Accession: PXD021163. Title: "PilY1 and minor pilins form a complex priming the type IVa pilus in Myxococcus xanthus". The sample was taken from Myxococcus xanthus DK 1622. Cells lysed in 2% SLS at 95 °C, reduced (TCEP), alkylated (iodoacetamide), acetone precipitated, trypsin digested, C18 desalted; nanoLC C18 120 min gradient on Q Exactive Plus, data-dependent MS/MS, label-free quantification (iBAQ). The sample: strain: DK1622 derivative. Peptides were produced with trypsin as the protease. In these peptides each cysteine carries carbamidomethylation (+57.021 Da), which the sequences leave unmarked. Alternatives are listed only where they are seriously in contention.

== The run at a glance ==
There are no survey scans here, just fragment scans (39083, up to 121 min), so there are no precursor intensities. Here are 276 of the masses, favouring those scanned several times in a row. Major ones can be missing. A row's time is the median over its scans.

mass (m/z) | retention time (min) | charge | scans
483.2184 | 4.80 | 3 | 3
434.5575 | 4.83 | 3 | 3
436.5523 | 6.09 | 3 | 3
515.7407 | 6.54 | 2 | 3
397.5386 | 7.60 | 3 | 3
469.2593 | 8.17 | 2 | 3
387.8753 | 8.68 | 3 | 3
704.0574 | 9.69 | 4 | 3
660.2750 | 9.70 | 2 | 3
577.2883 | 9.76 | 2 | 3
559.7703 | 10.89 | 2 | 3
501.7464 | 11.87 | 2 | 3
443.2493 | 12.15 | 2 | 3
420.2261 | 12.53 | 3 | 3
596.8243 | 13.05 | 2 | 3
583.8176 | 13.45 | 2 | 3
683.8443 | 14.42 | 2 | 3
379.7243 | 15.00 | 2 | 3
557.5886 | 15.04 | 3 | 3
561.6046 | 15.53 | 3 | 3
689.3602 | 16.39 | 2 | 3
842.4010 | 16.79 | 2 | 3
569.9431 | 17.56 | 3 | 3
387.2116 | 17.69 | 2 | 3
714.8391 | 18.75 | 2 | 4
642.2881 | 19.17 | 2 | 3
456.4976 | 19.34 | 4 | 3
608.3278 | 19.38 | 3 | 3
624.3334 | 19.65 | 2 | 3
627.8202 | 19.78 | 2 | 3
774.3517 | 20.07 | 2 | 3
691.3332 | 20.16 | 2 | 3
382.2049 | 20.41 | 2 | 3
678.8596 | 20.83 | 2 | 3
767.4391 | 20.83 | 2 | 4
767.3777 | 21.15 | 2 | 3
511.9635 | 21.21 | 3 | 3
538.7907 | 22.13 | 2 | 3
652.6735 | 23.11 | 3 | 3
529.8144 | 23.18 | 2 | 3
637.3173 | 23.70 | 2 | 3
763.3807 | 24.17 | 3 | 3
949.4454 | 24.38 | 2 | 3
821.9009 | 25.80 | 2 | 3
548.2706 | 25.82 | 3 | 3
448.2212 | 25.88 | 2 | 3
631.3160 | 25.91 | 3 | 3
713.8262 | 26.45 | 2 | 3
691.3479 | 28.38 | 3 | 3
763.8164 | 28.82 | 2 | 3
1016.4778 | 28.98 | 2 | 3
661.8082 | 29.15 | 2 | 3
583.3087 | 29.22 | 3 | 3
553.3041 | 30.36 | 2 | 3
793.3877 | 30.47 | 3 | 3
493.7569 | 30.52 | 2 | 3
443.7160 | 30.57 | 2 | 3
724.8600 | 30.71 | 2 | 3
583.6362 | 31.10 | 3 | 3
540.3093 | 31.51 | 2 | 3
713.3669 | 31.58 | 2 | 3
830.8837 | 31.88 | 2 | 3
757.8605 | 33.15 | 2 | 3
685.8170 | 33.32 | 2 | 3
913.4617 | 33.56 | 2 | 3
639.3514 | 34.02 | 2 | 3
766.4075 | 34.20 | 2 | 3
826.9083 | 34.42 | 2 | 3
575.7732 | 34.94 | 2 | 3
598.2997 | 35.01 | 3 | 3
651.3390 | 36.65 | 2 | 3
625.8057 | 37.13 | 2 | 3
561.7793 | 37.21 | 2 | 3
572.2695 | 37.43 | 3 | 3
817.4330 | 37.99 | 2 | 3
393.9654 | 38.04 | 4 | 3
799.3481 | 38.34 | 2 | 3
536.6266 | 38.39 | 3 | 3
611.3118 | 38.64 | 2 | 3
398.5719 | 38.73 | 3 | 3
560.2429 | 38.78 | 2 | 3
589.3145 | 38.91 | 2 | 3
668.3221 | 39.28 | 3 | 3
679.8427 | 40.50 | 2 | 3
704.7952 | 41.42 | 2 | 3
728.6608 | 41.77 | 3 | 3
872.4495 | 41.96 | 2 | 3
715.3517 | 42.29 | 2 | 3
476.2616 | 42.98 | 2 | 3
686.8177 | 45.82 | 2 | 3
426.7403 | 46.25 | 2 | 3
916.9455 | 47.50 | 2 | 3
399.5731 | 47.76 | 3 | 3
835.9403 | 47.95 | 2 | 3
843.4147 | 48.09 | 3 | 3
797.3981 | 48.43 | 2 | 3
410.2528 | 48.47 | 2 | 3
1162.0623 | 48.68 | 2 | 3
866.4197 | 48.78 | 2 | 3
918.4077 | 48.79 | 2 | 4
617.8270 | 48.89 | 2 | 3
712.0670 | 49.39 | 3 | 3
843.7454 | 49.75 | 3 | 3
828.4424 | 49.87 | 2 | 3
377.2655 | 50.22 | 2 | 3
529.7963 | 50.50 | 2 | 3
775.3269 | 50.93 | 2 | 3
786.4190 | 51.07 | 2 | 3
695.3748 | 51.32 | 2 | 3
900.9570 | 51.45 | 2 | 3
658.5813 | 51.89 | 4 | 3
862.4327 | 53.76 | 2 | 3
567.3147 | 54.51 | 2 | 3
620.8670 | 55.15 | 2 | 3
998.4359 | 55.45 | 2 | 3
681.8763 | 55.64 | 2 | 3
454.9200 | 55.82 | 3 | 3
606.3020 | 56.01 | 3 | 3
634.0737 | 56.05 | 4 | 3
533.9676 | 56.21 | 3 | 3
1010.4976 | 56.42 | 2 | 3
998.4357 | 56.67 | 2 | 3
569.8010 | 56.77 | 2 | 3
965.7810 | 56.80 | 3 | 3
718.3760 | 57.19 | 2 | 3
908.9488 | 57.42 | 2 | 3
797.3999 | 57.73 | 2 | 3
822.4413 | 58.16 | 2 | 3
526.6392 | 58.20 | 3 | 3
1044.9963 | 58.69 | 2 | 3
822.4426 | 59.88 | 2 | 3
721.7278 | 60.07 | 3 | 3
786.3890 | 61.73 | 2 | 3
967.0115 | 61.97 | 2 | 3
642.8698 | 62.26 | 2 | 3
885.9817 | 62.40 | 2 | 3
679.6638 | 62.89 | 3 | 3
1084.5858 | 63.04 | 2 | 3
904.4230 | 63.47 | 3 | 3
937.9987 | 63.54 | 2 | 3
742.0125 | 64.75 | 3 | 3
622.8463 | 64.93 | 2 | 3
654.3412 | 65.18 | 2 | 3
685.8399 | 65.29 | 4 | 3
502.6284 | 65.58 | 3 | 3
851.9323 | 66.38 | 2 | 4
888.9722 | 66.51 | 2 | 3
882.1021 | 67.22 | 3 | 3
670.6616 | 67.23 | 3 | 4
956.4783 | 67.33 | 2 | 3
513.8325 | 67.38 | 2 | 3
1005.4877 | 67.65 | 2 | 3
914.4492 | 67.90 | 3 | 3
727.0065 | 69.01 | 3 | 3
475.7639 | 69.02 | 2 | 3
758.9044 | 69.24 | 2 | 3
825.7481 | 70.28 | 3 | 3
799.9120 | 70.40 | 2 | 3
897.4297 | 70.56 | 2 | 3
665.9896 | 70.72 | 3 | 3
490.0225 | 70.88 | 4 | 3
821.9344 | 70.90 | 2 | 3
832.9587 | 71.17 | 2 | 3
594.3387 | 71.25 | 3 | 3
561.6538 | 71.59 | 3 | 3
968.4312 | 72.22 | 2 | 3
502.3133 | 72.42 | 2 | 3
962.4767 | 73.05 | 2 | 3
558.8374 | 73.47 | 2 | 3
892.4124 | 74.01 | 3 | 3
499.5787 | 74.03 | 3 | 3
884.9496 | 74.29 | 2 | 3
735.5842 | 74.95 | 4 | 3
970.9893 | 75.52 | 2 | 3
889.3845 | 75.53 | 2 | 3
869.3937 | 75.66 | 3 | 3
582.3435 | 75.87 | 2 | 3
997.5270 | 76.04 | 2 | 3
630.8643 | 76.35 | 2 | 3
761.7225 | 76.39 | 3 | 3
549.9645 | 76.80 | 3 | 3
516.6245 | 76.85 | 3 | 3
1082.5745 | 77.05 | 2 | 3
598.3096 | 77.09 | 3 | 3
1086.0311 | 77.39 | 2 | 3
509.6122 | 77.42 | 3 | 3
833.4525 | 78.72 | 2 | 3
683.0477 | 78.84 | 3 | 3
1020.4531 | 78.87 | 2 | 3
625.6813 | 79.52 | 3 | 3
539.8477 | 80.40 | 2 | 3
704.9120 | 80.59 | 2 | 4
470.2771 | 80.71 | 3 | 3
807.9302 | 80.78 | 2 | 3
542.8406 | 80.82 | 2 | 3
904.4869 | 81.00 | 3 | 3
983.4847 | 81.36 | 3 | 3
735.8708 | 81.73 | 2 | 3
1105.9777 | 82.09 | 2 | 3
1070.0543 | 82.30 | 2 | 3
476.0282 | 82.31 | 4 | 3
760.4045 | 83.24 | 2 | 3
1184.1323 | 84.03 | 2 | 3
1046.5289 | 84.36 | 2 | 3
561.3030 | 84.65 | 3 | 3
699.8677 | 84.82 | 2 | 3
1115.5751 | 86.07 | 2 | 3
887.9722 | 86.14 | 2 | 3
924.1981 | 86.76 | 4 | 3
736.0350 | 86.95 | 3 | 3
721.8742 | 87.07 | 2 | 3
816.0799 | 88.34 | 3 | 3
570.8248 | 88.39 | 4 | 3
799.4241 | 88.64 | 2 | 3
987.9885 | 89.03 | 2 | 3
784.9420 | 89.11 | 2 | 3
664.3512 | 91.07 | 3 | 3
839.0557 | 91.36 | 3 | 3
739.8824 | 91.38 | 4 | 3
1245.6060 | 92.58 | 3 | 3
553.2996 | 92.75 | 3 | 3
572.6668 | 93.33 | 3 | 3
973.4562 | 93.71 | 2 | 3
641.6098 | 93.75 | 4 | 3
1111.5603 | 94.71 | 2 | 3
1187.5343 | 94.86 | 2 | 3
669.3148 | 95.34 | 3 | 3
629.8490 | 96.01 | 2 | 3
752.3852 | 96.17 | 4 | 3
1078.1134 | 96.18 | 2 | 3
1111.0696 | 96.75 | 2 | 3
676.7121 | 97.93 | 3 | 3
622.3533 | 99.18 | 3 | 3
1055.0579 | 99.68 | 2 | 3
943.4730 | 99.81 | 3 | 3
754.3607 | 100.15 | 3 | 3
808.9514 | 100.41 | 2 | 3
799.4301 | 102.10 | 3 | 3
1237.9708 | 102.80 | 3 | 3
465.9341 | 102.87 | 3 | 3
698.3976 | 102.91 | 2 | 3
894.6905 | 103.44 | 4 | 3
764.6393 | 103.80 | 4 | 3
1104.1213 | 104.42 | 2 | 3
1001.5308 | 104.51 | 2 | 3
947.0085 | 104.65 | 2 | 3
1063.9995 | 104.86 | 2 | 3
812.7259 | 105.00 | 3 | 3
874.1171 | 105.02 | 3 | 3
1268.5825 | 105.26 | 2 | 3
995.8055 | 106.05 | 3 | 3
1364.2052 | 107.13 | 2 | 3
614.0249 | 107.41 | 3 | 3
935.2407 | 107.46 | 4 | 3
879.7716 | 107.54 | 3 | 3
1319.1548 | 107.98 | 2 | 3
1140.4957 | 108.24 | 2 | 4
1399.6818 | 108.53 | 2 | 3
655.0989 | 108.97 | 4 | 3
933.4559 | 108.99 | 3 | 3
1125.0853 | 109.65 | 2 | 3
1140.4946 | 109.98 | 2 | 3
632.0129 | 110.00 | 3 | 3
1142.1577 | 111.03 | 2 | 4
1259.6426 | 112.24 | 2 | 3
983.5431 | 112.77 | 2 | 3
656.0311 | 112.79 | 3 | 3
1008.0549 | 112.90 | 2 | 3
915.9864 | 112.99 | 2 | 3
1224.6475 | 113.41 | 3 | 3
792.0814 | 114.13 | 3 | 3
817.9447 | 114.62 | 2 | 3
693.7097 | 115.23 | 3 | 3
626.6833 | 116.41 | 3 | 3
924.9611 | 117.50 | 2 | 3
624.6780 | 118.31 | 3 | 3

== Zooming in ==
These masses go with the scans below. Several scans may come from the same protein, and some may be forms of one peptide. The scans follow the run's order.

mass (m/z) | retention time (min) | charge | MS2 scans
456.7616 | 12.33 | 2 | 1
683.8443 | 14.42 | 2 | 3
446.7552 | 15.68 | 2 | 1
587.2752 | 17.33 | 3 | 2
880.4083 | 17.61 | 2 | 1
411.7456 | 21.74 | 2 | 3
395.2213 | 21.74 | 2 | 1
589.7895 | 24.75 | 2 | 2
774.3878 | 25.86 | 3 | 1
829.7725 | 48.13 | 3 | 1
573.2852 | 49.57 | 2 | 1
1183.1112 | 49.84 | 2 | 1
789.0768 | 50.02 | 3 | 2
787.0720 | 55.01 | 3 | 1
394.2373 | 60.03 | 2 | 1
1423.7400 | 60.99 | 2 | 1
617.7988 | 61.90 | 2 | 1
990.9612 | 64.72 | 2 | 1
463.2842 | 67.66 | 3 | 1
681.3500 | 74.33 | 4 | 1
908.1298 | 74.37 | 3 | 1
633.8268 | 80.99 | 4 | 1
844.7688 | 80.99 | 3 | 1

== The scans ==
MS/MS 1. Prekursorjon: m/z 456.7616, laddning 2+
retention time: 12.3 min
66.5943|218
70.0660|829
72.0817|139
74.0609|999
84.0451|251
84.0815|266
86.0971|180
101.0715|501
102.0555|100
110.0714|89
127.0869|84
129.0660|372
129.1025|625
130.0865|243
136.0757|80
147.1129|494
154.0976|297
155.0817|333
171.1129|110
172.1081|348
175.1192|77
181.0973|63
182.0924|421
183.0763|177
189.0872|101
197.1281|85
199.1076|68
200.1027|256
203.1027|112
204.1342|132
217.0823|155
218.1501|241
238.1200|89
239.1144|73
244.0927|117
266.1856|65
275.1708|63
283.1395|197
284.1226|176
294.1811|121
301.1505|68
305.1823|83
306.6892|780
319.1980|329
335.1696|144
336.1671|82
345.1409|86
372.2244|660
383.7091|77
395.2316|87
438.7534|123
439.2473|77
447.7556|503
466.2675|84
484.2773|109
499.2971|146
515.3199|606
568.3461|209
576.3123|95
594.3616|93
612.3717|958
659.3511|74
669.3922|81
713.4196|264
Fragment annotation: 147.1129 = y1 +K, 218.1501 = y2 +A, 319.1980 = y3 +T, 515.3199 = y5 +PV, 612.3717 = y6 +P, 306.6892 = y6++, 713.4196 = y7 +T, 200.1027 = b2 +QA, 301.1505 = b3 +T, 129.1025 = y1-H2O, 130.0865 = y1-NH3, 594.3616 = y6-H2O, 182.0924 = b2-H2O, 183.0763 = b2-NH3, 283.1395 = b3-H2O, 284.1226 = b3-NH3, 576.3123 = b6-H2O, 101.0715 = a1, 172.1081 = a2, 447.7556 = precursor-H2O++, 171.1129 = internal-TP-CO, 181.0973 = internal-TP-H2O, 197.1281 = internal-PV, 199.1076 = internal-TP, 294.1811 = internal-PPV, 395.2316 = internal-TPPV, 466.2675 = internal-PPVTA, 70.0660 = imm. P, 72.0817 = imm. V, 74.0609 = imm. T, 84.0451 = imm. Q-NH3, 84.0815 = imm. K-NH3
Candidate: QATPPVTAK, probability 99%
Protein: Translation initiation factor IF-2 (infB, Q1DAM6)
Probably mixed in: GADTPVPAGK, 2+, precursor 456.74. Ions: 129.0660 = b2, 204.1342 = y2, 244.0927 = b3, 275.1708 = y3, 345.1409 = b4, 372.2244 = y4, 568.3461 = y6, 669.3922 = y7

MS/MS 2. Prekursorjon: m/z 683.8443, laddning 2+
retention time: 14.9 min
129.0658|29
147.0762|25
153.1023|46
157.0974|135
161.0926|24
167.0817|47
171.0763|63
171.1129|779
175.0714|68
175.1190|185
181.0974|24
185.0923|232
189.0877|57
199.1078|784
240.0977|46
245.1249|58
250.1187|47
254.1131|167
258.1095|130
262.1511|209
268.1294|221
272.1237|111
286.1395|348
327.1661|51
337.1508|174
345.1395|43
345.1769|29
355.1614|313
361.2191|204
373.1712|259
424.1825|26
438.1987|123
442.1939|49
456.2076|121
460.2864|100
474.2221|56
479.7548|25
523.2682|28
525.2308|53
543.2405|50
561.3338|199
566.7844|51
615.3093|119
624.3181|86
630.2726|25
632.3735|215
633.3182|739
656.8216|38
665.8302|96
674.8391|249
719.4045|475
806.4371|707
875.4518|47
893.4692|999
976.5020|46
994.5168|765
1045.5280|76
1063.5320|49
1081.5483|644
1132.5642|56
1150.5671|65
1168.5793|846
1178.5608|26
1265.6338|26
Fragment annotation: 175.1190 = y1 +R, 262.1511 = y2 +S, 361.2191 = y3 +V, 460.2864 = y4 +V, 561.3338 = y5 +T, 632.3735 = y6 +A, 719.4045 = y7 +S, 806.4371 = y8 +S, 893.4692 = y9 +S, 994.5168 = y10 +T, 1081.5483 = y11 +S, 1168.5793 = y12 +S, 1265.6338 = y13 +P, 633.3182 = y13++, 199.1078 = b2 +TP, 286.1395 = b3 +S, 373.1712 = b4 +S, 474.2221 = b5 +T, 245.1249 = y2-NH3, 875.4518 = y9-H2O, 976.5020 = y10-H2O, 1063.5320 = y11-H2O, 1150.5671 = y12-H2O, 624.3181 = y13-H2O++, 181.0974 = b2-H2O, 268.1294 = b3-H2O, 355.1614 = b4-H2O, 456.2076 = b5-H2O, 543.2405 = b6-H2O, 630.2726 = b7-H2O, 171.1129 = a2, 345.1769 = a4, 674.8391 = precursor-H2O++, 147.0762 = internal-SS-CO, 157.0974 = internal-PS-CO, 161.0926 = internal-ST-CO, 167.0817 = internal-PS-H2O, 171.0763 = internal-ST-H2O, 175.0714 = internal-SS, 185.0923 = internal-PS, 189.0877 = internal-ST, 254.1131 = internal-PSS-H2O, 272.1237 = internal-PSS
Candidate: TPSSTSSSATVVSR, probability 99%
Protein: Translation initiation factor IF-2 (infB, Q1DAM6)

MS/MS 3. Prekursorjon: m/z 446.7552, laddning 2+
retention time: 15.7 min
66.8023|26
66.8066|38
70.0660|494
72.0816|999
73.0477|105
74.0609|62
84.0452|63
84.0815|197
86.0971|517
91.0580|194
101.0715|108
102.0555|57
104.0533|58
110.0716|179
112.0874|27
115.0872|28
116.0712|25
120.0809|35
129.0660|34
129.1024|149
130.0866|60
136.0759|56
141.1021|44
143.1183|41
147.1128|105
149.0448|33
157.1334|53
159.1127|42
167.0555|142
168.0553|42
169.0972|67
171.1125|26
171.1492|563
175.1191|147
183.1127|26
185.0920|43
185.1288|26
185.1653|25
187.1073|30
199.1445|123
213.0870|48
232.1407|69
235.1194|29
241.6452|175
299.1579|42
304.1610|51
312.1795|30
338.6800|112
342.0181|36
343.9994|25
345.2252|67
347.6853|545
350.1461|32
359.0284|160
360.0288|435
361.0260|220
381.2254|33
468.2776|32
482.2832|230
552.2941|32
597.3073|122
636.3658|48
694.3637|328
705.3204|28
Fragment annotation: 175.1191 = y1 +R, 232.1407 = y2 +G, 345.2252 = y3 +L, 482.2832 = y4 +H, 241.6452 = y4++, 597.3073 = y5 +D, 299.1579 = y5++, 694.3637 = y6 +P, 347.6853 = y6++, 199.1445 = b2 +VV, 338.6800 = y6-H2O++, 171.1492 = a2, 143.1183 = internal-LG-CO, 171.1125 = internal-LG, 185.0920 = internal-PD-CO, 213.0870 = internal-PD, 350.1461 = internal-PDH, 70.0660 = imm. P, 72.0816 = imm. V, 86.0971 = imm. L/I, 110.0716 = imm. H, 112.0874 = imm. R-NH3
Candidate: VVPDHLGR, probability 99%
Protein: Translation initiation factor IF-2 (infB, Q1DAM6)

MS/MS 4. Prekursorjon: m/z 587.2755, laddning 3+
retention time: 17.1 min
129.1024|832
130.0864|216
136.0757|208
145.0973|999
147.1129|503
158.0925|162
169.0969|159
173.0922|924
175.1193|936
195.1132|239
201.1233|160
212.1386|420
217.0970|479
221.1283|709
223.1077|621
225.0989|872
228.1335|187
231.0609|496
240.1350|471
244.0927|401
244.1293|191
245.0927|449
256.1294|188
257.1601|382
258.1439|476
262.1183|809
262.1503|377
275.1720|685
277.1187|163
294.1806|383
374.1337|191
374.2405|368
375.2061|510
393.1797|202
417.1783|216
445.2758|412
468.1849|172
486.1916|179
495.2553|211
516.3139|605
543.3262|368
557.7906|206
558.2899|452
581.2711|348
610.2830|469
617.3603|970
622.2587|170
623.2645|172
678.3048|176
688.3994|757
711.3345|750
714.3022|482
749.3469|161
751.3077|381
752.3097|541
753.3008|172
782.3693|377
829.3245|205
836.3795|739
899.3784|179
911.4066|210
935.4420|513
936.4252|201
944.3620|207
Fragment annotation: 147.1129 = y1 +K, 275.1720 = y2 +Q, 374.2405 = y3 +V, 445.2758 = y4 +A, 516.3139 = y5 +A, 617.3603 = y6 +T, 688.3994 = y7 +A, 581.2711 = y11++, 225.0989 = b2 +SH, 486.1916 = b5 +SSS, 714.3022 = b7 +LD, 829.3245 = b8 +D, 944.3620 = b9 +D, 129.1024 = y1-H2O, 130.0864 = y1-NH3, 257.1601 = y2-H2O, 258.1439 = y2-NH3, 468.1849 = b5-H2O, 244.1293 = internal-ATA
Candidate: SHSSSLDDDQATAAVQK, probability 99%
Protein: Translation initiation factor IF-2 (infB, Q1DAM6)

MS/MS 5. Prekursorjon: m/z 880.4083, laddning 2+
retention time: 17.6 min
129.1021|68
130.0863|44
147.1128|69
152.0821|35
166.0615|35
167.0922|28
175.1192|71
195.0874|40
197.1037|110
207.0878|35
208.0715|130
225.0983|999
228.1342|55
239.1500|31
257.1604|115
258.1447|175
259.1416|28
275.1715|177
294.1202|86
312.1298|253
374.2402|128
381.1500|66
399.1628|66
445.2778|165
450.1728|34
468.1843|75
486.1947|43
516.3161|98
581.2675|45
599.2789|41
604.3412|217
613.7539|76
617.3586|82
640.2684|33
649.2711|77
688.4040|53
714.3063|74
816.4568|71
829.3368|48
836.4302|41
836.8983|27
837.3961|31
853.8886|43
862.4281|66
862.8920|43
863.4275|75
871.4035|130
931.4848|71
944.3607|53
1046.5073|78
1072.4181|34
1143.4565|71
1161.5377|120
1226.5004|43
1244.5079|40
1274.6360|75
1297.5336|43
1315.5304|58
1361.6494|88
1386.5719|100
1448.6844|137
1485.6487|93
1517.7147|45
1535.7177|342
Same neutral mass as scan 4, in a different charge state. Recurring here: scan 4's y1, y2, y3, y4, y5, y6, y7 and y11++.
Fragment annotation: 147.1128 = y1 +K, 275.1715 = y2 +Q, 374.2402 = y3 +V, 445.2778 = y4 +A, 516.3161 = y5 +A, 617.3586 = y6 +T, 688.4040 = y7 +A, 816.4568 = y8 +Q, 931.4848 = y9 +D, 1046.5073 = y10 +D, 1161.5377 = y11 +D, 581.2675 = y11++, 1361.6494 = y13 +SL, 1448.6844 = y14 +S, 1535.7177 = y15 +S, 836.8983 = y16++ +H, 225.0983 = b2 +SH, 312.1298 = b3 +S, 399.1628 = b4 +S, 486.1947 = b5 +S, 599.2789 = b6 +L, 714.3063 = b7 +D, 829.3368 = b8 +D, 944.3607 = b9 +D, 1072.4181 = b10 +Q, 1143.4565 = b11 +A, 1244.5079 = b12 +T, 1315.5304 = b13 +A, 1386.5719 = b14 +A, 1485.6487 = b15 +V, 129.1021 = y1-H2O, 130.0863 = y1-NH3, 257.1604 = y2-H2O, 258.1447 = y2-NH3, 1517.7147 = y15-H2O, 207.0878 = b2-H2O, 294.1202 = b3-H2O, 381.1500 = b4-H2O, 468.1843 = b5-H2O, 1226.5004 = b12-H2O, 613.7539 = b12-H2O++, 1297.5336 = b13-H2O, 649.2711 = b13-H2O++, 197.1037 = a2, 871.4035 = precursor-H2O++, 228.1342 = internal-VQ, 837.3961 = y16++ 13C
Candidate: SHSSSLDDDQATAAVQK, probability 99%
Protein: Translation initiation factor IF-2 (infB, Q1DAM6)

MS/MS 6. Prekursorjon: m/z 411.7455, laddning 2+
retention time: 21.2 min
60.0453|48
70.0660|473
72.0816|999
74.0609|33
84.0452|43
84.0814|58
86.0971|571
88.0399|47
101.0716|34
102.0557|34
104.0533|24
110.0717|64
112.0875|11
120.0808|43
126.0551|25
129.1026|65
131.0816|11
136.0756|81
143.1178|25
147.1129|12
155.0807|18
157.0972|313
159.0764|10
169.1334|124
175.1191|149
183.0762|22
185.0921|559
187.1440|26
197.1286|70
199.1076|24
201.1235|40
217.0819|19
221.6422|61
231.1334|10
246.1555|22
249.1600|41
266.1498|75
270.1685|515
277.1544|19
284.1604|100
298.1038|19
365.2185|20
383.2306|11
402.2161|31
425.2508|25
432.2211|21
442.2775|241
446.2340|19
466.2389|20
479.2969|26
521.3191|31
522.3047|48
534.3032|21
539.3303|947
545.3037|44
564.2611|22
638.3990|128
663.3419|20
Fragment annotation: 175.1191 = y1 +R, 442.2775 = y4 +PAV, 221.6422 = y4++, 539.3303 = y5 +P, 270.1685 = y5++, 638.3990 = y6 +V, 185.0921 = b2 +SP, 284.1604 = b3 +V, 425.2508 = y4-NH3, 522.3047 = y5-NH3, 266.1498 = b3-H2O, 60.0453 = a1, 157.0972 = a2, 169.1334 = internal-PV-CO, 197.1286 = internal-PV, 365.2185 = internal-VPPA, 70.0660 = imm. P, 72.0816 = imm. V, 112.0875 = imm. R-NH3
Candidate: SPVPPAVR, probability 99%
Protein: Translation initiation factor IF-2 (infB, Q1DAM6)

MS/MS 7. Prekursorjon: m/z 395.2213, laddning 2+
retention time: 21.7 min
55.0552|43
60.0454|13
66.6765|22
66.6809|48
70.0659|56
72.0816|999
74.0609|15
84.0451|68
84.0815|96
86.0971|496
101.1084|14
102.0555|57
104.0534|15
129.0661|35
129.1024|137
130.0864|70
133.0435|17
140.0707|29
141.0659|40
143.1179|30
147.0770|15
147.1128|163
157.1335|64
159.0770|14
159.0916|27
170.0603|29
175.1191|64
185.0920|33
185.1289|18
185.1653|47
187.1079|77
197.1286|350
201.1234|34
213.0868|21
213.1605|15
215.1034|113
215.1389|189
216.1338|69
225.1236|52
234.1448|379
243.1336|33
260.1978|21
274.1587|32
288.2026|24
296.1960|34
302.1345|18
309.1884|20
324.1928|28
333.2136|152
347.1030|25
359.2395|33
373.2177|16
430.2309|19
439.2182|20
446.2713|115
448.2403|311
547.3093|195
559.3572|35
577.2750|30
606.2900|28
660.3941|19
Fragment annotation: 147.1128 = y1 +K, 234.1448 = y2 +S, 333.2136 = y3 +V, 448.2403 = y4 +D, 547.3093 = y5 +V, 274.1587 = y5++, 660.3941 = y6 +L, 243.1336 = b2 +EL, 129.1024 = y1-H2O, 130.0864 = y1-NH3, 216.1338 = y2-H2O, 430.2309 = y4-H2O, 225.1236 = b2-H2O, 324.1928 = b3-H2O, 439.2182 = b4-H2O, 102.0555 = a1, 215.1389 = a2, 185.1653 = internal-LV-CO, 187.1079 = internal-VS, 213.1605 = internal-LV, 215.1034 = internal-VD, 302.1345 = internal-DVS, 60.0454 = imm. S, 72.0816 = imm. V, 84.0451 = imm. E-H2O, 84.0815 = imm. K-NH3, 86.0971 = imm. L/I, 101.1084 = imm. K
Candidate: ELVDVSK, probability 99%
Protein: Translation initiation factor IF-2 (infB, Q1DAM6)

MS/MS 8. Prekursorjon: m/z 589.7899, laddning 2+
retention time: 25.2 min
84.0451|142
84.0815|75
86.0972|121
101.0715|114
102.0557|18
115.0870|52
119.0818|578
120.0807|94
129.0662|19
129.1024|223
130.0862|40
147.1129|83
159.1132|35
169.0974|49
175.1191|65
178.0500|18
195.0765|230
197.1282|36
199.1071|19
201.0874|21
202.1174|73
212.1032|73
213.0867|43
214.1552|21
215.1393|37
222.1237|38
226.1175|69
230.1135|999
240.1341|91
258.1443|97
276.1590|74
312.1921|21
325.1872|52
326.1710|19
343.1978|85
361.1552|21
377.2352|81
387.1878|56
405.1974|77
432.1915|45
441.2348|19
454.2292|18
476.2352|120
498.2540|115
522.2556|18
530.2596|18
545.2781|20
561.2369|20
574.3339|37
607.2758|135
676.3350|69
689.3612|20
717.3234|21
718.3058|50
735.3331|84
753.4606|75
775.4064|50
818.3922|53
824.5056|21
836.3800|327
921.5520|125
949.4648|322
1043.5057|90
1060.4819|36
Fragment annotation: 147.1129 = y1 +K, 276.1590 = y2 +E, 405.1974 = y3 +E, 476.2352 = y4 +A, 607.2758 = y5 +M, 735.3331 = y6 +Q, 836.3800 = y7 +T, 949.4648 = y8 +I, 230.1135 = b2 +TQ, 343.1978 = b3 +I, 129.1024 = y1-H2O, 130.0862 = y1-NH3, 258.1443 = y2-H2O, 387.1878 = y3-H2O, 717.3234 = y6-H2O, 718.3058 = y6-NH3, 530.2596 = y9-H2O++, 212.1032 = b2-H2O, 213.0867 = b2-NH3, 325.1872 = b3-H2O, 326.1710 = b3-NH3, 202.1174 = a2, 197.1282 = internal-IT-H2O, 201.0874 = internal-AE, 215.1393 = internal-IT, 361.1552 = internal-TQM, 432.1915 = internal-TQMA, 84.0451 = imm. E-H2O, 84.0815 = imm. K-NH3, 86.0972 = imm. L/I, 101.0715 = imm. Q, 102.0557 = imm. E
Candidate: TQITQMAEEK, probability 99%
Protein: Translation initiation factor IF-2 (infB, Q1DAM6)

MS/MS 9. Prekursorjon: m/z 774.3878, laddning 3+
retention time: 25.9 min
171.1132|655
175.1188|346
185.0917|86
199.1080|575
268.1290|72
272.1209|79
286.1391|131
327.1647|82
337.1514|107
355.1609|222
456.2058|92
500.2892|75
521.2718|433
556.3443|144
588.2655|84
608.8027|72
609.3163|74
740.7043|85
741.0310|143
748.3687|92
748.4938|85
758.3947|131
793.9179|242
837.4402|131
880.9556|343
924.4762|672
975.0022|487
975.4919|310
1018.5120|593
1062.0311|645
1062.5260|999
Against scan 2, the neutral mass is about 954.47 Da heavier. Recurring here: scan 2's b2, b3 and y1.
Fragment annotation: 175.1188 = y1 +R, 748.3687 = y6, 608.8027 = y11++, 758.3947 = y14++ +TVV, 793.9179 = y15++ +A, 837.4402 = y16++ +S, 880.9556 = y17++ +S, 924.4762 = y18++ +S, 975.0022 = y19++ +T, 1018.5120 = y20++ +S, 1062.0311 = y21++ +S, 740.7043 = y22+++ +P, 199.1080 = b2 +TP, 286.1391 = b3 +S, 268.1290 = b3-H2O, 355.1609 = b4-H2O, 456.2058 = b5-H2O, 171.1132 = a2, 185.0917 = internal-PS, 1062.5260 = y21++ 13C
Candidate: TPSSTSSSATVVSRGPAPGYQQR, probability 99%
Protein: Translation initiation factor IF-2 (infB, Q1DAM6)

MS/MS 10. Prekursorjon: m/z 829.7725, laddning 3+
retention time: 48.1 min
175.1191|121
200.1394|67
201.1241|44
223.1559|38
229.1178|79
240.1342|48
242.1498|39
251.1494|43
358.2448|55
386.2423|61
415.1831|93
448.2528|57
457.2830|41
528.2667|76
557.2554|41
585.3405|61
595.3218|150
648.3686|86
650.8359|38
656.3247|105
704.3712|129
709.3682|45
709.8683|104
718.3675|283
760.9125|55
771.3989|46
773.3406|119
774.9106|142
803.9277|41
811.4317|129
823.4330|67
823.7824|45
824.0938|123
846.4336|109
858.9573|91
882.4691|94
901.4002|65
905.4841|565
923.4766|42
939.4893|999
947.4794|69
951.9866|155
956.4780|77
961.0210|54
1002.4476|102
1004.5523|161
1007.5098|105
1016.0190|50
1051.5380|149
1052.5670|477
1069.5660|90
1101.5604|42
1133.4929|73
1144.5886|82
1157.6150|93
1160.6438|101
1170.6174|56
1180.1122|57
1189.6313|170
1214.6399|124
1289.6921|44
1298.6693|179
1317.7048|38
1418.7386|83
Fragment annotation: 175.1191 = y1 +R, 448.2528 = y4 +TTA, 648.3686 = y6 +SI, 811.4317 = y7 +Y, 882.4691 = y8 +A, 939.4893 = y9 +G, 1052.5670 = y10 +I, 1189.6313 = y11 +H, 595.3218 = y11++, 1317.7048 = y12 +Q, 1418.7386 = y13 +T, 709.8683 = y13++, 823.4330 = y16++ +GGI, 858.9573 = y17++ +A, 923.4766 = y18++ +E, 951.9866 = y19++ +G, 1016.0190 = y20++ +Q, 1051.5380 = y21++ +A, 1144.5886 = y23++ +SV, 1180.1122 = y24++ +A, 200.1394 = b2 +KA, 386.2423 = b4 +SV, 457.2830 = b5 +A, 585.3405 = b6 +Q, 771.3989 = b8 +GE, 956.4780 = b11 +AGG, 1069.5660 = b12 +I, 1170.6174 = b13 +T, 1298.6693 = b14 +Q, 718.3675 = b15++ +H, 774.9106 = b16++ +I, 650.8359 = y12-NH3++, 1007.5098 = y20-NH3++, 709.3682 = b15-H2O++, 358.2448 = a4, 824.0938 = precursor-NH3+++, 201.1241 = internal-SI, 223.1559 = internal-HI-CO, 242.1498 = internal-IGA, 251.1494 = internal-HI
Candidate: KASVAQGEAGGITQHIGAYSITTAR, probability 99%
Protein: Translation initiation factor IF-2 (infB, Q1DAM6)

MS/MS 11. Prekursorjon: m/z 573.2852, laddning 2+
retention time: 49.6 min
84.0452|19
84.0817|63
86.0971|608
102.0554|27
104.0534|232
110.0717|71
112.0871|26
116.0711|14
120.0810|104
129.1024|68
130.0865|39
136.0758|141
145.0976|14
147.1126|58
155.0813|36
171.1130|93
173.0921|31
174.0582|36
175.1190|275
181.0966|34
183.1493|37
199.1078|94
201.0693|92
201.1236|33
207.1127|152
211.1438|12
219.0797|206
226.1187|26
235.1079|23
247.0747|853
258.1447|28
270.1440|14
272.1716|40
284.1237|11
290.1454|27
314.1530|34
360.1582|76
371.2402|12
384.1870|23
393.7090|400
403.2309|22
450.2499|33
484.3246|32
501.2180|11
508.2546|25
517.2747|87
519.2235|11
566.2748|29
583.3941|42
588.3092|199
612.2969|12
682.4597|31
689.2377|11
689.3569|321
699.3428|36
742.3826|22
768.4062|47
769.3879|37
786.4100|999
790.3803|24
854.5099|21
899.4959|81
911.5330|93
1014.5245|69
Fragment annotation: 175.1190 = y1 +R, 290.1454 = y2 +D, 403.2309 = y3 +L, 517.2747 = y4 +N, 588.3092 = y5 +A, 689.3569 = y6 +T, 786.4100 = y7 +P, 393.7090 = y7++, 899.4959 = y8 +L, 450.2499 = y8++, 1014.5245 = y9 +D, 247.0747 = b2 +MD, 360.1582 = b3 +L, 768.4062 = y7-H2O, 769.3879 = y7-NH3, 219.0797 = a2, 145.0976 = internal-TA-CO, 155.0813 = internal-TA-H2O, 171.1130 = internal-PT-CO, 173.0921 = internal-TA, 181.0966 = internal-PT-H2O, 183.1493 = internal-LP-CO, 199.1078 = internal-PT, 211.1438 = internal-LP, 270.1440 = internal-PTA, 384.1870 = internal-PTAN, 612.2969 = internal-PTANLD, 86.0971 = imm. L/I, 104.0534 = imm. M, 112.0871 = imm. R-NH3
Candidate: MDLPTANLDR, probability 99%
Protein: Translation initiation factor IF-2 (infB, Q1DAM6)
Probably mixed in: AYGGDVVLVPR, 2+, precursor 573.32. Ions: 235.1079 = b2, 272.1716 = y2, 371.2402 = y3, 484.3246 = y4, 583.3941 = y5, 682.4597 = y6, 854.5099 = y8, 911.5330 = y9

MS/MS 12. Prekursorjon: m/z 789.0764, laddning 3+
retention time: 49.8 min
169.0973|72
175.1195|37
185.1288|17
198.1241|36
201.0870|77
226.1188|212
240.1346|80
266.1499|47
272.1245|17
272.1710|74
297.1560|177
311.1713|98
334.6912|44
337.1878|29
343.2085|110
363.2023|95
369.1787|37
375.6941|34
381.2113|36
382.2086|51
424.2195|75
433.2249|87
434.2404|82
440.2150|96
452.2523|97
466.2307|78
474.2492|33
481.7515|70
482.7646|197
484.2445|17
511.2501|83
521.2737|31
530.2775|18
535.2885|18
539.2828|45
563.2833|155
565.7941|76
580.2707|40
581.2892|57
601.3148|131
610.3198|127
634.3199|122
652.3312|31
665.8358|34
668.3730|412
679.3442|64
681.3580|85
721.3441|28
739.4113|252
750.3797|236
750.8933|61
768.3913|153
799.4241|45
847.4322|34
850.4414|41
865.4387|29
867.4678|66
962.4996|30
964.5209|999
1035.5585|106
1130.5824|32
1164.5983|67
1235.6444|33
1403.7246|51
Fragment annotation: 175.1195 = y1 +R, 272.1710 = y2 +P, 343.2085 = y3 +A, 668.3730 = y6 +PVE, 334.6912 = y6++, 739.4113 = y7 +A, 867.4678 = y8 +Q, 434.2404 = y8++, 964.5209 = y9 +P, 482.7646 = y9++, 1035.5585 = y10 +A, 1164.5983 = y11 +E, 1235.6444 = y12 +A, 1403.7246 = y14 +PA, 750.8933 = y15++ +P, 799.4241 = y16++ +P, 169.0973 = b2 +AP, 240.1346 = b3 +A, 311.1713 = b4 +A, 382.2086 = b5 +A, 511.2501 = b6 +E, 610.3198 = b7 +V, 681.3580 = b8 +A, 768.3913 = b9 +S, 865.4387 = b10 +P, 962.4996 = b11 +P, 1130.5824 = b13 +PA, 850.4414 = y8-NH3, 474.2492 = y9-NH3++, 750.3797 = b9-H2O, 847.4322 = b10-H2O, 198.1241 = internal-PQ-CO, 201.0870 = internal-AE, 226.1188 = internal-PQ, 266.1499 = internal-PPA, 272.1245 = internal-AAE, 297.1560 = internal-APQ, 337.1878 = internal-PPAA, 363.2023 = internal-PPPA, 369.1787 = internal-PAAE, 440.2150 = internal-PAAAE, 466.2307 = internal-PPAAE, 539.2828 = internal-PAAAEV, 563.2833 = internal-PPPAAE
Candidate: APAAAEVASPPPAAEAPQAPVEAPR, probability 95%
Protein: Translation initiation factor IF-2 (infB, Q1DAM6)

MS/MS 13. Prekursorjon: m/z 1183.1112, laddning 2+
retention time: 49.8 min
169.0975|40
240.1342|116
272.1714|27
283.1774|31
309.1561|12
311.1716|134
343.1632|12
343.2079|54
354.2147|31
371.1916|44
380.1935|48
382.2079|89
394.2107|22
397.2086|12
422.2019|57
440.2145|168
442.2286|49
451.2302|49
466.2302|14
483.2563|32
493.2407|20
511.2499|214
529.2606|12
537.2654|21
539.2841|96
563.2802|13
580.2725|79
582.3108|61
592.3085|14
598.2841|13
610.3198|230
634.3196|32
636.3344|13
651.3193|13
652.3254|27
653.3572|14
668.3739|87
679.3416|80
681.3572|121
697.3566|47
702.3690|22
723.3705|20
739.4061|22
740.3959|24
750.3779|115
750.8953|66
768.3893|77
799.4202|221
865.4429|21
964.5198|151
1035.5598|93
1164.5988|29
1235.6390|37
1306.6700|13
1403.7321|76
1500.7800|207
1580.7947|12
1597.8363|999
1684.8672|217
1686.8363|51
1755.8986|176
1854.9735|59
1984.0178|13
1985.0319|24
The same neutral mass as scan 12, in a different charge state and at about the same time. Recurring here: scan 12's y7, y9, y10, y11, y12, y14, y15++ and y16++.
Fragment annotation: 272.1714 = y2 +PR, 343.2079 = y3 +A, 668.3739 = y6 +PVE, 739.4061 = y7 +A, 964.5198 = y9 +PQ, 1035.5598 = y10 +A, 1164.5988 = y11 +E, 1235.6390 = y12 +A, 1306.6700 = y13 +A, 1403.7321 = y14 +P, 702.3690 = y14++, 1500.7800 = y15 +P, 750.8953 = y15++, 1597.8363 = y16 +P, 799.4202 = y16++, 1684.8672 = y17 +S, 1755.8986 = y18 +A, 1854.9735 = y19 +V, 1984.0178 = y20 +E, 169.0975 = b2 +AP, 240.1342 = b3 +A, 311.1716 = b4 +A, 382.2079 = b5 +A, 511.2499 = b6 +E, 610.3198 = b7 +V, 681.3572 = b8 +A, 768.3893 = b9 +S, 865.4429 = b10 +P, 1580.7947 = y16-NH3, 493.2407 = b6-H2O, 592.3085 = b7-H2O, 750.3779 = b9-H2O, 283.1774 = a4, 354.2147 = a5, 483.2563 = a6, 740.3959 = a9, 343.1632 = internal-AAAE, 371.1916 = internal-AAEV, 394.2107 = internal-PQAP, 397.2086 = internal-APVE, 440.2145 = internal-PAAAE, 466.2302 = internal-PPAAE, 537.2654 = internal-PPAAEA, 539.2841 = internal-PAAAEV, 563.2802 = internal-PPPAAE, 1985.0319 = y20 13C
Candidate: APAAAEVASPPPAAEAPQAPVEAPR, probability 99%
Protein: Translation initiation factor IF-2 (infB, Q1DAM6)

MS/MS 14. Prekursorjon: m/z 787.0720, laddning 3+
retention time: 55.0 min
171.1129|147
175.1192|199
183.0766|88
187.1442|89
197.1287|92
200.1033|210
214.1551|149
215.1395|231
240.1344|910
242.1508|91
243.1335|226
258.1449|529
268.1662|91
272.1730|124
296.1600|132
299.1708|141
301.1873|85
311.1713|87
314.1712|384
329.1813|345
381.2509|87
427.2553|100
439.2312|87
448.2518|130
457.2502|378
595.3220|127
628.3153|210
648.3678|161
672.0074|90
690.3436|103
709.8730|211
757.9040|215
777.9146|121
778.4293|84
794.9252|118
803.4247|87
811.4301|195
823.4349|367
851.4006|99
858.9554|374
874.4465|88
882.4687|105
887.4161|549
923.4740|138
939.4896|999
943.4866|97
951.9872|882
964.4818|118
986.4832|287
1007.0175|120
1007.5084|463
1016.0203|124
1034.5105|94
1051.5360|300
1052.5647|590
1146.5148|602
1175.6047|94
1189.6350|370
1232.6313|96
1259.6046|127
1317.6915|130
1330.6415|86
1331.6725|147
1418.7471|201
Relative to scan 10, this peptide measures about 128.10 Da lighter. The peaks in common include that scan's y13, y13++, y16++, y17++, y18++, y19++, y20++ and y21++. Shifted by that mass: scan 10's b4 to 258.1449 (b3 here), b5 to 329.1813 (b4 here).
Fragment annotation: 175.1192 = y1 +R, 448.2518 = y4 +TTA, 648.3678 = y6 +SI, 811.4301 = y7 +Y, 882.4687 = y8 +A, 939.4896 = y9 +G, 1052.5647 = y10 +I, 1189.6350 = y11 +H, 595.3220 = y11++, 1317.6915 = y12 +Q, 1418.7471 = y13 +T, 709.8730 = y13++, 794.9252 = y15++ +GI, 823.4349 = y16++ +G, 858.9554 = y17++ +A, 923.4740 = y18++ +E, 951.9872 = y19++ +G, 1016.0203 = y20++ +Q, 1051.5360 = y21++ +A, 258.1449 = b3 +ASV, 329.1813 = b4 +A, 757.9040 = y14-NH3++, 1007.5084 = y20-NH3++, 240.1344 = b3-H2O, 311.1713 = b4-H2O, 439.2312 = b5-H2O, 301.1873 = a4, 171.1129 = internal-VA, 187.1442 = internal-IT-CO, 197.1287 = internal-IT-H2O, 200.1033 = internal-AQ, 215.1395 = internal-IT, 242.1508 = internal-IGA, 299.1708 = internal-VAQ
Candidate: ASVAQGEAGGITQHIGAYSITTAR, probability 99%
Protein: Translation initiation factor IF-2 (infB, Q1DAM6)

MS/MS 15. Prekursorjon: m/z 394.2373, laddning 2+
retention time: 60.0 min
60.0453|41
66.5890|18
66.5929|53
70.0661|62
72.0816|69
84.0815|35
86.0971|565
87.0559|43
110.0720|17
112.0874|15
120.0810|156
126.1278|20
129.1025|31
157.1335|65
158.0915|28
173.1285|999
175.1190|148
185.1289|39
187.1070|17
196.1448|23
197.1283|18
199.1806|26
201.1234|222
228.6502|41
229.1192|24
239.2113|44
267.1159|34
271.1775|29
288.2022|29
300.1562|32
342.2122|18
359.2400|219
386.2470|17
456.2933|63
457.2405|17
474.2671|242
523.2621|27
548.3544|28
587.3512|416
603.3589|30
Fragment annotation: 175.1190 = y1 +R, 288.2022 = y2 +I, 359.2400 = y3 +A, 474.2671 = y4 +D, 587.3512 = y5 +L, 201.1234 = b2 +SL, 158.0915 = y1-NH3, 271.1775 = y2-NH3, 342.2122 = y3-NH3, 457.2405 = y4-NH3, 60.0453 = a1, 173.1285 = a2, 157.1335 = internal-AI-CO, 185.1289 = internal-AI, 229.1192 = internal-LD, 300.1562 = internal-LDA, 86.0971 = imm. L/I, 112.0874 = imm. R-NH3
Candidate: SLLDAIR, probability 60%; or SILDALR, probability 25%; or SLLDALR, probability 10%
Protein: Translation initiation factor IF-2 (infB, Q1DAM6)

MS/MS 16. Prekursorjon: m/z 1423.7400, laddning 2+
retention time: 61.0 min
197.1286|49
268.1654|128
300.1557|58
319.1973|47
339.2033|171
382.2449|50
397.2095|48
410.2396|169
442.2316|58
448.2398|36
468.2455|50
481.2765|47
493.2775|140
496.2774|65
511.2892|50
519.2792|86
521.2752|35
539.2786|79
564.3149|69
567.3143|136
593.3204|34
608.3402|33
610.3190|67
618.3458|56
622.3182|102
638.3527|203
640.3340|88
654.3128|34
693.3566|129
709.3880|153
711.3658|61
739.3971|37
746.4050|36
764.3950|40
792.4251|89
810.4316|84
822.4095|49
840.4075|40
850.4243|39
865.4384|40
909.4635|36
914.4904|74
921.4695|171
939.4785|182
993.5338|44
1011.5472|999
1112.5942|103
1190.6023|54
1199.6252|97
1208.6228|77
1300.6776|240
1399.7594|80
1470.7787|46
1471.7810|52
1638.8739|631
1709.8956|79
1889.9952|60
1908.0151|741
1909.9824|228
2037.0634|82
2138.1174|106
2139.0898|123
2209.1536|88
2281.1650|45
Fragment annotation: 319.1973 = y3 +ATK, 448.2398 = y4 +E, 519.2792 = y5 +A, 618.3458 = y6 +V, 746.4050 = y7 +Q, 914.4904 = y9 +PA, 1011.5472 = y10 +P, 1112.5942 = y11 +T, 1199.6252 = y12 +S, 1300.6776 = y13 +T, 1399.7594 = y14 +V, 1470.7787 = y15 +A, 1638.8739 = y17 +PA, 1709.8956 = y18 +A, 1908.0151 = y20 +PT, 2037.0634 = y21 +E, 2138.1174 = y22 +T, 2209.1536 = y23 +A, 300.1557 = b3 +VEA, 397.2095 = b4 +P, 496.2774 = b5 +V, 567.3143 = b6 +A, 638.3527 = b7 +A, 709.3880 = b8 +A, 810.4316 = b9 +T, 939.4785 = b10 +E, 1208.6228 = b13 +PTA, 993.5338 = y10-H2O, 1889.9952 = y20-H2O, 792.4251 = b9-H2O, 921.4695 = b10-H2O, 1190.6023 = b13-H2O, 197.1286 = internal-PV, 268.1654 = internal-APV, 339.2033 = internal-APVA, 410.2396 = internal-PVAAA, 493.2775 = internal-PPAQV, 511.2892 = internal-PVAAAT, 564.3149 = internal-PPAQVA, 1471.7810 = y15 13C
Candidate: VEAPVAAATEPTAPAAVTSTPPAQVAEATK, probability 99%
Protein: Translation initiation factor IF-2 (infB, Q1DAM6)

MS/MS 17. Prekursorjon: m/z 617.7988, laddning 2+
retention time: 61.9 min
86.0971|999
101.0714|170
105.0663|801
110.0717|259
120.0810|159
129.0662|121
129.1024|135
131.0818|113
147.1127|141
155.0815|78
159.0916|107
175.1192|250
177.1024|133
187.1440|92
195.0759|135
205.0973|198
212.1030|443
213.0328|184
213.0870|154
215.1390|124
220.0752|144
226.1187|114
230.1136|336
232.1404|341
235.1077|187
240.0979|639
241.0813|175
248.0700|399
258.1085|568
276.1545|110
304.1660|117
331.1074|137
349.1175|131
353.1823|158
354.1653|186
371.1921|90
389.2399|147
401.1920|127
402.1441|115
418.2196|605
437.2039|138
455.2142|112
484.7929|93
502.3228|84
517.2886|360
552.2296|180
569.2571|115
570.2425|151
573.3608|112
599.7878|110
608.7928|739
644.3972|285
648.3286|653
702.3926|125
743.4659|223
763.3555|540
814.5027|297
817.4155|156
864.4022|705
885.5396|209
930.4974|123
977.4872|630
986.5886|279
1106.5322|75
Fragment annotation: 175.1192 = y1 +R, 232.1404 = y2 +G, 418.2196 = y3 +W, 517.2886 = y4 +V, 648.3286 = y5 +M, 763.3555 = y6 +D, 864.4022 = y7 +T, 977.4872 = y8 +L, 1106.5322 = y9 +E, 258.1085 = b2 +QE, 371.1921 = b3 +L, 401.1920 = y3-NH3, 240.0979 = b2-H2O, 241.0813 = b2-NH3, 353.1823 = b3-H2O, 354.1653 = b3-NH3, 455.2142 = b4-NH3, 569.2571 = b5-H2O, 570.2425 = b5-NH3, 101.0714 = a1, 230.1136 = a2, 608.7928 = precursor-H2O++, 187.1440 = internal-LT-CO, 215.1390 = internal-LT, 86.0971 = imm. L/I, 159.0916 = imm. W
Candidate: QELTDMVWGR, probability 99%
Protein: Translation initiation factor IF-2 (infB, Q1DAM6)

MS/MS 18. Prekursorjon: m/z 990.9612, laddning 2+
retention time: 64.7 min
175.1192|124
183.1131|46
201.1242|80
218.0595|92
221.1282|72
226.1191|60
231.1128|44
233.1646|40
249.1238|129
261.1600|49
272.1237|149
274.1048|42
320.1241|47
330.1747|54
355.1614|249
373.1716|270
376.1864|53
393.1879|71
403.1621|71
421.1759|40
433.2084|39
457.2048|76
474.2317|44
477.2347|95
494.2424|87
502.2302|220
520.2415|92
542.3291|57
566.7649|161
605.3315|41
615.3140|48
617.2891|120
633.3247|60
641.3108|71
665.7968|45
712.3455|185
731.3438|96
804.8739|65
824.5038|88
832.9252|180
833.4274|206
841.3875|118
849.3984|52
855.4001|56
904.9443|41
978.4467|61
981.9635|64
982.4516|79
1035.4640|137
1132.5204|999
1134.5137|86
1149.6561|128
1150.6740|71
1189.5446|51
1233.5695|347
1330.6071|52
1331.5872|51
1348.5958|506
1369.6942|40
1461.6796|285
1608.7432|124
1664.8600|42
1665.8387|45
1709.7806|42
Fragment annotation: 175.1192 = y1 +R, 393.1879 = y3 +SM, 494.2424 = y4 +T, 641.3108 = y5 +F, 712.3455 = y6 +A, 841.3875 = y7 +E, 978.4467 = y8 +H, 1035.4640 = y9 +G, 1132.5204 = y10 +P, 566.7649 = y10++, 1233.5695 = y11 +T, 617.2891 = y11++, 1348.5958 = y12 +D, 1461.6796 = y13 +L, 731.3438 = y13++, 1608.7432 = y14 +F, 804.8739 = y14++, 1709.7806 = y15 +T, 855.4001 = y15++, 904.9443 = y16++ +V, 272.1237 = b3 +GDV, 373.1716 = b4 +T, 520.2415 = b5 +F, 633.3247 = b6 +L, 849.3984 = b8 +DT, 665.7968 = y12-H2O++, 355.1614 = b4-H2O, 502.2302 = b5-H2O, 615.3140 = b6-H2O, 605.3315 = a6, 981.9635 = precursor-H2O++, 982.4516 = precursor-NH3++, 183.1131 = internal-VT-H2O, 201.1242 = internal-VT, 221.1282 = internal-TF-CO, 231.1128 = internal-TF-H2O, 233.1646 = internal-FL-CO, 249.1238 = internal-TF, 261.1600 = internal-FL, 376.1864 = internal-FLD, 477.2347 = internal-TFLD
Candidate: GDVTFLDTPGHEAFTSMR, probability 99%
Protein: Translation initiation factor IF-2 (infB, Q1DAM6)

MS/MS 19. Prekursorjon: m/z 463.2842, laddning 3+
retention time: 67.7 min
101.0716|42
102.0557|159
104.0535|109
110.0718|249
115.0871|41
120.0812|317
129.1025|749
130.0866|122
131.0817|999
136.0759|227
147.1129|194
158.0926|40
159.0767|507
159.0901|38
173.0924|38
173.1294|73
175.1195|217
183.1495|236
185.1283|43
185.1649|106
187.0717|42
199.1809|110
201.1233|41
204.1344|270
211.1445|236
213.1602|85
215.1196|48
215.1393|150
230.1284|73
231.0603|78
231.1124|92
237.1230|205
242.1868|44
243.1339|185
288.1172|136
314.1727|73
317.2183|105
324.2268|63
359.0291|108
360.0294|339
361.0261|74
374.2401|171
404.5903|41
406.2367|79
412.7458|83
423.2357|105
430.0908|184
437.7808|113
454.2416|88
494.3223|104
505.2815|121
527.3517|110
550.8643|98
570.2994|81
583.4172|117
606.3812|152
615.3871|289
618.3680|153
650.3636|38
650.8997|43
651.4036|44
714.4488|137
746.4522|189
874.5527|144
Fragment annotation: 147.1129 = y1 +K, 204.1344 = y2 +G, 317.2183 = y3 +L, 374.2401 = y4 +G, 505.2815 = y5 +M, 618.3680 = y6 +L, 746.4522 = y7 +K, 874.5527 = y8 +K, 437.7808 = y8++, 494.3223 = y9++ +I, 550.8643 = y10++ +L, 615.3871 = y11++ +E, 650.8997 = y12++ +A, 159.0767 = b2 +SA, 288.1172 = b3 +E, 129.1025 = y1-H2O, 130.0866 = y1-NH3, 606.3812 = y11-H2O++, 131.0817 = a2, 215.1393 = internal-EL-CO, 242.1868 = internal-IK, 243.1339 = internal-EL, 314.1727 = internal-AEL, 102.0557 = imm. E, 104.0535 = imm. M, 651.4036 = y12++ 13C
Candidate: SAELIKKLMGLGK, probability 99%
Protein: Translation initiation factor IF-2 (infB, Q1DAM6)

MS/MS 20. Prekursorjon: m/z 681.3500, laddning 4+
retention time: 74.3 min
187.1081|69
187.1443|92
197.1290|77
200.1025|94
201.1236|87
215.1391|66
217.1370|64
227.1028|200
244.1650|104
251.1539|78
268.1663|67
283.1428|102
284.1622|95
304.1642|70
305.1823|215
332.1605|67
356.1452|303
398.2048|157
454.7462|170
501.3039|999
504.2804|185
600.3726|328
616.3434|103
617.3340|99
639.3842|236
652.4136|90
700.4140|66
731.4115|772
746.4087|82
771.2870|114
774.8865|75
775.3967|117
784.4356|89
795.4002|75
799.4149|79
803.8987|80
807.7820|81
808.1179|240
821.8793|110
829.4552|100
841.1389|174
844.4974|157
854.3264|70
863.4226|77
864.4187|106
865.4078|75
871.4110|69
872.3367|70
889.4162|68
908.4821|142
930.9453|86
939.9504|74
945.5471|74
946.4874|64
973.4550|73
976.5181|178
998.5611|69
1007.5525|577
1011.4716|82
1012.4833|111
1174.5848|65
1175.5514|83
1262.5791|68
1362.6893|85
Fragment annotation: 305.1823 = y3 +SAK, 501.3039 = y5 +PV, 251.1539 = y5++, 600.3726 = y6 +V, 731.4115 = y7 +M, 844.4974 = y8 +I, 945.5471 = y9 +T, 795.4002 = b7, 398.2048 = b7++, 908.4821 = b8 +L, 454.7462 = b8++, 1007.5525 = b9 +V, 504.2804 = b9++, 617.3340 = b11++ +PE, 1362.6893 = b12 +E, 774.8865 = b13++ +W, 889.4162 = b16++ +GGD, 939.9504 = b17++ +T, 201.1236 = y2-NH3, 1174.5848 = y22-H2O++, 227.1028 = b2-NH3, 930.9453 = b17-H2O++, 187.1081 = internal-VS, 187.1443 = internal-TI-CO, 197.1290 = internal-VP, 215.1391 = internal-TI, 284.1622 = internal-PVS, 356.1452 = internal-PEE
Candidate: KDLATHELVPEEWGGDTIMVPVSAK, probability 99%
Protein: Translation initiation factor IF-2 (infB, Q1DAM6)

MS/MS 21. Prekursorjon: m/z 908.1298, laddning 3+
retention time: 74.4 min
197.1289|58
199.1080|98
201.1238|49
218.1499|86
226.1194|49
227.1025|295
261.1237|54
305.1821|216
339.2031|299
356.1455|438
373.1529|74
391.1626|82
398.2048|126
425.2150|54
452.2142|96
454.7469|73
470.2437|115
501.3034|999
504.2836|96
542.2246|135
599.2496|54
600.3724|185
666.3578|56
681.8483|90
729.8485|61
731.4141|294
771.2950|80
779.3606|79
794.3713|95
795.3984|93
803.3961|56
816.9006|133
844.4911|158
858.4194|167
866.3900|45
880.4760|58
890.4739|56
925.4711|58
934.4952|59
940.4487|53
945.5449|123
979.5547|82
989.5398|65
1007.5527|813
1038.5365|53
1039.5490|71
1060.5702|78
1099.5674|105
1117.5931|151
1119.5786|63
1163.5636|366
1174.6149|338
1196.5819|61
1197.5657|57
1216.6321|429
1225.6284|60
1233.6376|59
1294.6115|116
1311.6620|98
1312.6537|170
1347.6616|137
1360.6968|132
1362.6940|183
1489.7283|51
Same neutral mass as scan 20, at another charge and at about the same time. Shared peaks include that scan's b9++, b12, y3, y5, y6, y7, y8 and y9.
Fragment annotation: 218.1499 = y2 +AK, 305.1821 = y3 +S, 501.3034 = y5 +PV, 600.3724 = y6 +V, 731.4141 = y7 +M, 844.4911 = y8 +I, 945.5449 = y9 +T, 1060.5702 = y10 +D, 1117.5931 = y11 +G, 1174.6149 = y12 +G, 1360.6968 = y13 +W, 1489.7283 = y14 +E, 858.4194 = y16++ +PE, 666.3578 = b6, 795.3984 = b7 +E, 398.2048 = b7++, 454.7469 = b8++ +L, 1007.5527 = b9 +V, 504.2836 = b9++, 1233.6376 = b11 +PE, 1362.6940 = b12 +E, 681.8483 = b12++, 803.3961 = b14++ +WG, 201.1238 = y2-NH3, 226.1194 = b2-H2O, 227.1025 = b2-NH3, 339.2031 = b3-H2O, 890.4739 = b8-H2O, 989.5398 = b9-H2O, 1216.6321 = b11-NH3, 979.5547 = a9, 197.1289 = internal-VP, 356.1455 = internal-PEE, 373.1529 = internal-EWG, 542.2246 = internal-PEEW, 599.2496 = internal-PEEWG
Candidate: KDLATHELVPEEWGGDTIMVPVSAK, probability 99%
Protein: Translation initiation factor IF-2 (infB, Q1DAM6)

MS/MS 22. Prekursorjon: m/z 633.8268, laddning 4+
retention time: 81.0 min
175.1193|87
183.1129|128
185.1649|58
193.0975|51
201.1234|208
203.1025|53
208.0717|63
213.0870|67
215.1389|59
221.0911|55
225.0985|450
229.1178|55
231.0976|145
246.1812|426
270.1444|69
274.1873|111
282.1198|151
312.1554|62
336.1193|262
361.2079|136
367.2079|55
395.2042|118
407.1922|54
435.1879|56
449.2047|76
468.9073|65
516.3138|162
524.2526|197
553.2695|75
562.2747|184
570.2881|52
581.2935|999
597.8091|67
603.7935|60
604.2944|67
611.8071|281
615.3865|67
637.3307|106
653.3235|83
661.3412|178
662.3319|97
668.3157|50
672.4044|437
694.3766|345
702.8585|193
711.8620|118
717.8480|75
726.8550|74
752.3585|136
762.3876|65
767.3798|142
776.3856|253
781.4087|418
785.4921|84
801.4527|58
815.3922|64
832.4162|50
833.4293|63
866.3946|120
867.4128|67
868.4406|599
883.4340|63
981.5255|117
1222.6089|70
Fragment annotation: 246.1812 = y2 +VK, 361.2079 = y3 +D, 581.2935 = y5 +GY, 694.3766 = y6 +L, 781.4087 = y7 +S, 868.4406 = y8 +S, 981.5255 = y9 +L, 225.0985 = b2 +SH, 282.1198 = b3 +G, 395.2042 = b4 +I, 637.3307 = b6 +EL, 752.3585 = b7 +D, 866.3946 = b8 +N, 562.2747 = b10++ +KE, 1222.6089 = b11 +V, 611.8071 = b11++, 661.3412 = b12++ +V, 711.8620 = b13++ +T, 776.3856 = b14++ +E, 553.2695 = b10-H2O++, 702.8585 = b13-H2O++, 767.3798 = b14-H2O++, 367.2079 = a4, 183.1129 = internal-VT-H2O, 193.0975 = internal-GY-CO, 201.1234 = internal-VT, 203.1025 = internal-TE-CO, 213.0870 = internal-TE-H2O, 221.0911 = internal-GY, 229.1178 = internal-LD, 231.0976 = internal-TE, 336.1193 = internal-GYD, 435.1879 = internal-GYDV, 449.2047 = internal-LGYD
Candidate: SHGIELDNKEVVTELSSLGYDVK, probability 99%
Protein: Translation initiation factor IF-2 (infB, Q1DAM6)

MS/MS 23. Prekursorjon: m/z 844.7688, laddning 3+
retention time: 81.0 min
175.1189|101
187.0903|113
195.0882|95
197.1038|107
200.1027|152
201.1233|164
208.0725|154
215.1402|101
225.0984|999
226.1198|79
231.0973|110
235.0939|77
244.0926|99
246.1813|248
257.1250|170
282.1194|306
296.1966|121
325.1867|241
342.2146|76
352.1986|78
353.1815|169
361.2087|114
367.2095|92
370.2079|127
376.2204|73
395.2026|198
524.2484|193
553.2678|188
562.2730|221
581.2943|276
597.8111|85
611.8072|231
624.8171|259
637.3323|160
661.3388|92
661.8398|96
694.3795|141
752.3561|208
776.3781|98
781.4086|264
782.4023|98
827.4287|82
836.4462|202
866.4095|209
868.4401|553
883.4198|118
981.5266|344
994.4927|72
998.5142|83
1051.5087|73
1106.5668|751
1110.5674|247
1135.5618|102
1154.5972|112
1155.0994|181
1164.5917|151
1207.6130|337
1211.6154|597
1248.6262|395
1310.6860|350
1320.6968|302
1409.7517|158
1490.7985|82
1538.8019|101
Same neutral mass as scan 22, in a different charge state and at about the same time. The peaks in common include that scan's b12++, y2, y3, y5, y6, y7, y8 and y9.
Fragment annotation: 246.1813 = y2 +VK, 361.2087 = y3 +D, 581.2943 = y5 +GY, 694.3795 = y6 +L, 781.4086 = y7 +S, 868.4401 = y8 +S, 981.5266 = y9 +L, 1110.5674 = y10 +E, 1211.6154 = y11 +T, 1310.6860 = y12 +V, 1409.7517 = y13 +V, 1538.8019 = y14 +E, 1154.5972 = y21++, 225.0984 = b2 +SH, 282.1194 = b3 +G, 395.2026 = b4 +I, 524.2484 = b5 +E, 637.3323 = b6 +L, 752.3561 = b7 +D, 866.4095 = b8 +N, 994.4927 = b9 +K, 562.2730 = b10++ +E, 611.8072 = b11++ +V, 661.3388 = b12++ +V, 553.2678 = b10-H2O++, 197.1038 = a2, 367.2095 = a4, 195.0882 = internal-HG, 201.1233 = internal-VT, 231.0973 = internal-TE, 661.8398 = b12++ 13C, 1155.0994 = y21++ 13C
Candidate: SHGIELDNKEVVTELSSLGYDVK, probability 99%
Protein: Translation initiation factor IF-2 (infB, Q1DAM6)

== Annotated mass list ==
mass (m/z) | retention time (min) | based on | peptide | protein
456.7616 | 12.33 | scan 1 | QATPPVTAK | infB
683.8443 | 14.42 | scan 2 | TPSSTSSSATVVSR | infB
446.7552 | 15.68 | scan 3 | VVPDHLGR | infB
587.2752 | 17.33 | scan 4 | SHSSSLDDDQATAAVQK | infB
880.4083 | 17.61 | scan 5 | SHSSSLDDDQATAAVQK | infB
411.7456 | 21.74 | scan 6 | SPVPPAVR | infB
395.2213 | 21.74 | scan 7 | ELVDVSK | infB
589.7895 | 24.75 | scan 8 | TQITQMAEEK | infB
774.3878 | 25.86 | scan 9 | TPSSTSSSATVVSRGPAPGYQQR | infB
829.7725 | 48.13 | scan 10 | KASVAQGEAGGITQHIGAYSITTAR | infB
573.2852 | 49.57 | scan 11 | MDLPTANLDR | infB
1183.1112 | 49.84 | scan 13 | APAAAEVASPPPAAEAPQAPVEAPR | infB
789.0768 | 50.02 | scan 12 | APAAAEVASPPPAAEAPQAPVEAPR | infB
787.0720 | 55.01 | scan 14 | ASVAQGEAGGITQHIGAYSITTAR | infB
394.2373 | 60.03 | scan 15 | SLLDAIR (I or L uncertain) | infB
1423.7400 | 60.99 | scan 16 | VEAPVAAATEPTAPAAVTSTPPAQVAEATK | infB
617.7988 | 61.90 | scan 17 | QELTDMVWGR | infB
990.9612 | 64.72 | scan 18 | GDVTFLDTPGHEAFTSMR | infB
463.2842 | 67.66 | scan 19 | SAELIKKLMGLGK | infB
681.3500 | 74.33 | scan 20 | KDLATHELVPEEWGGDTIMVPVSAK | infB
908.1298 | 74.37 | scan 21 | KDLATHELVPEEWGGDTIMVPVSAK | infB
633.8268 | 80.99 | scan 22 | SHGIELDNKEVVTELSSLGYDVK | infB
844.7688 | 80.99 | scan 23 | SHGIELDNKEVVTELSSLGYDVK | infB

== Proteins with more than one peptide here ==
- Scans 1, 2, 3, 4, 5, 6, 7, 8, 9, 10, 11, 12, 13, 14, 15, 16, 17, 18, 19, 20, 21, 22 and 23: 19 peptides of Translation initiation factor IF-2 (infB, Q1DAM6). These scans cover residues 15-54, 63-71, 142-196, 224-254, 416-423, 426-432, 452-461, 480-489, 511-523, 587-636, 681-690 and 693-717 of its 1072 residues.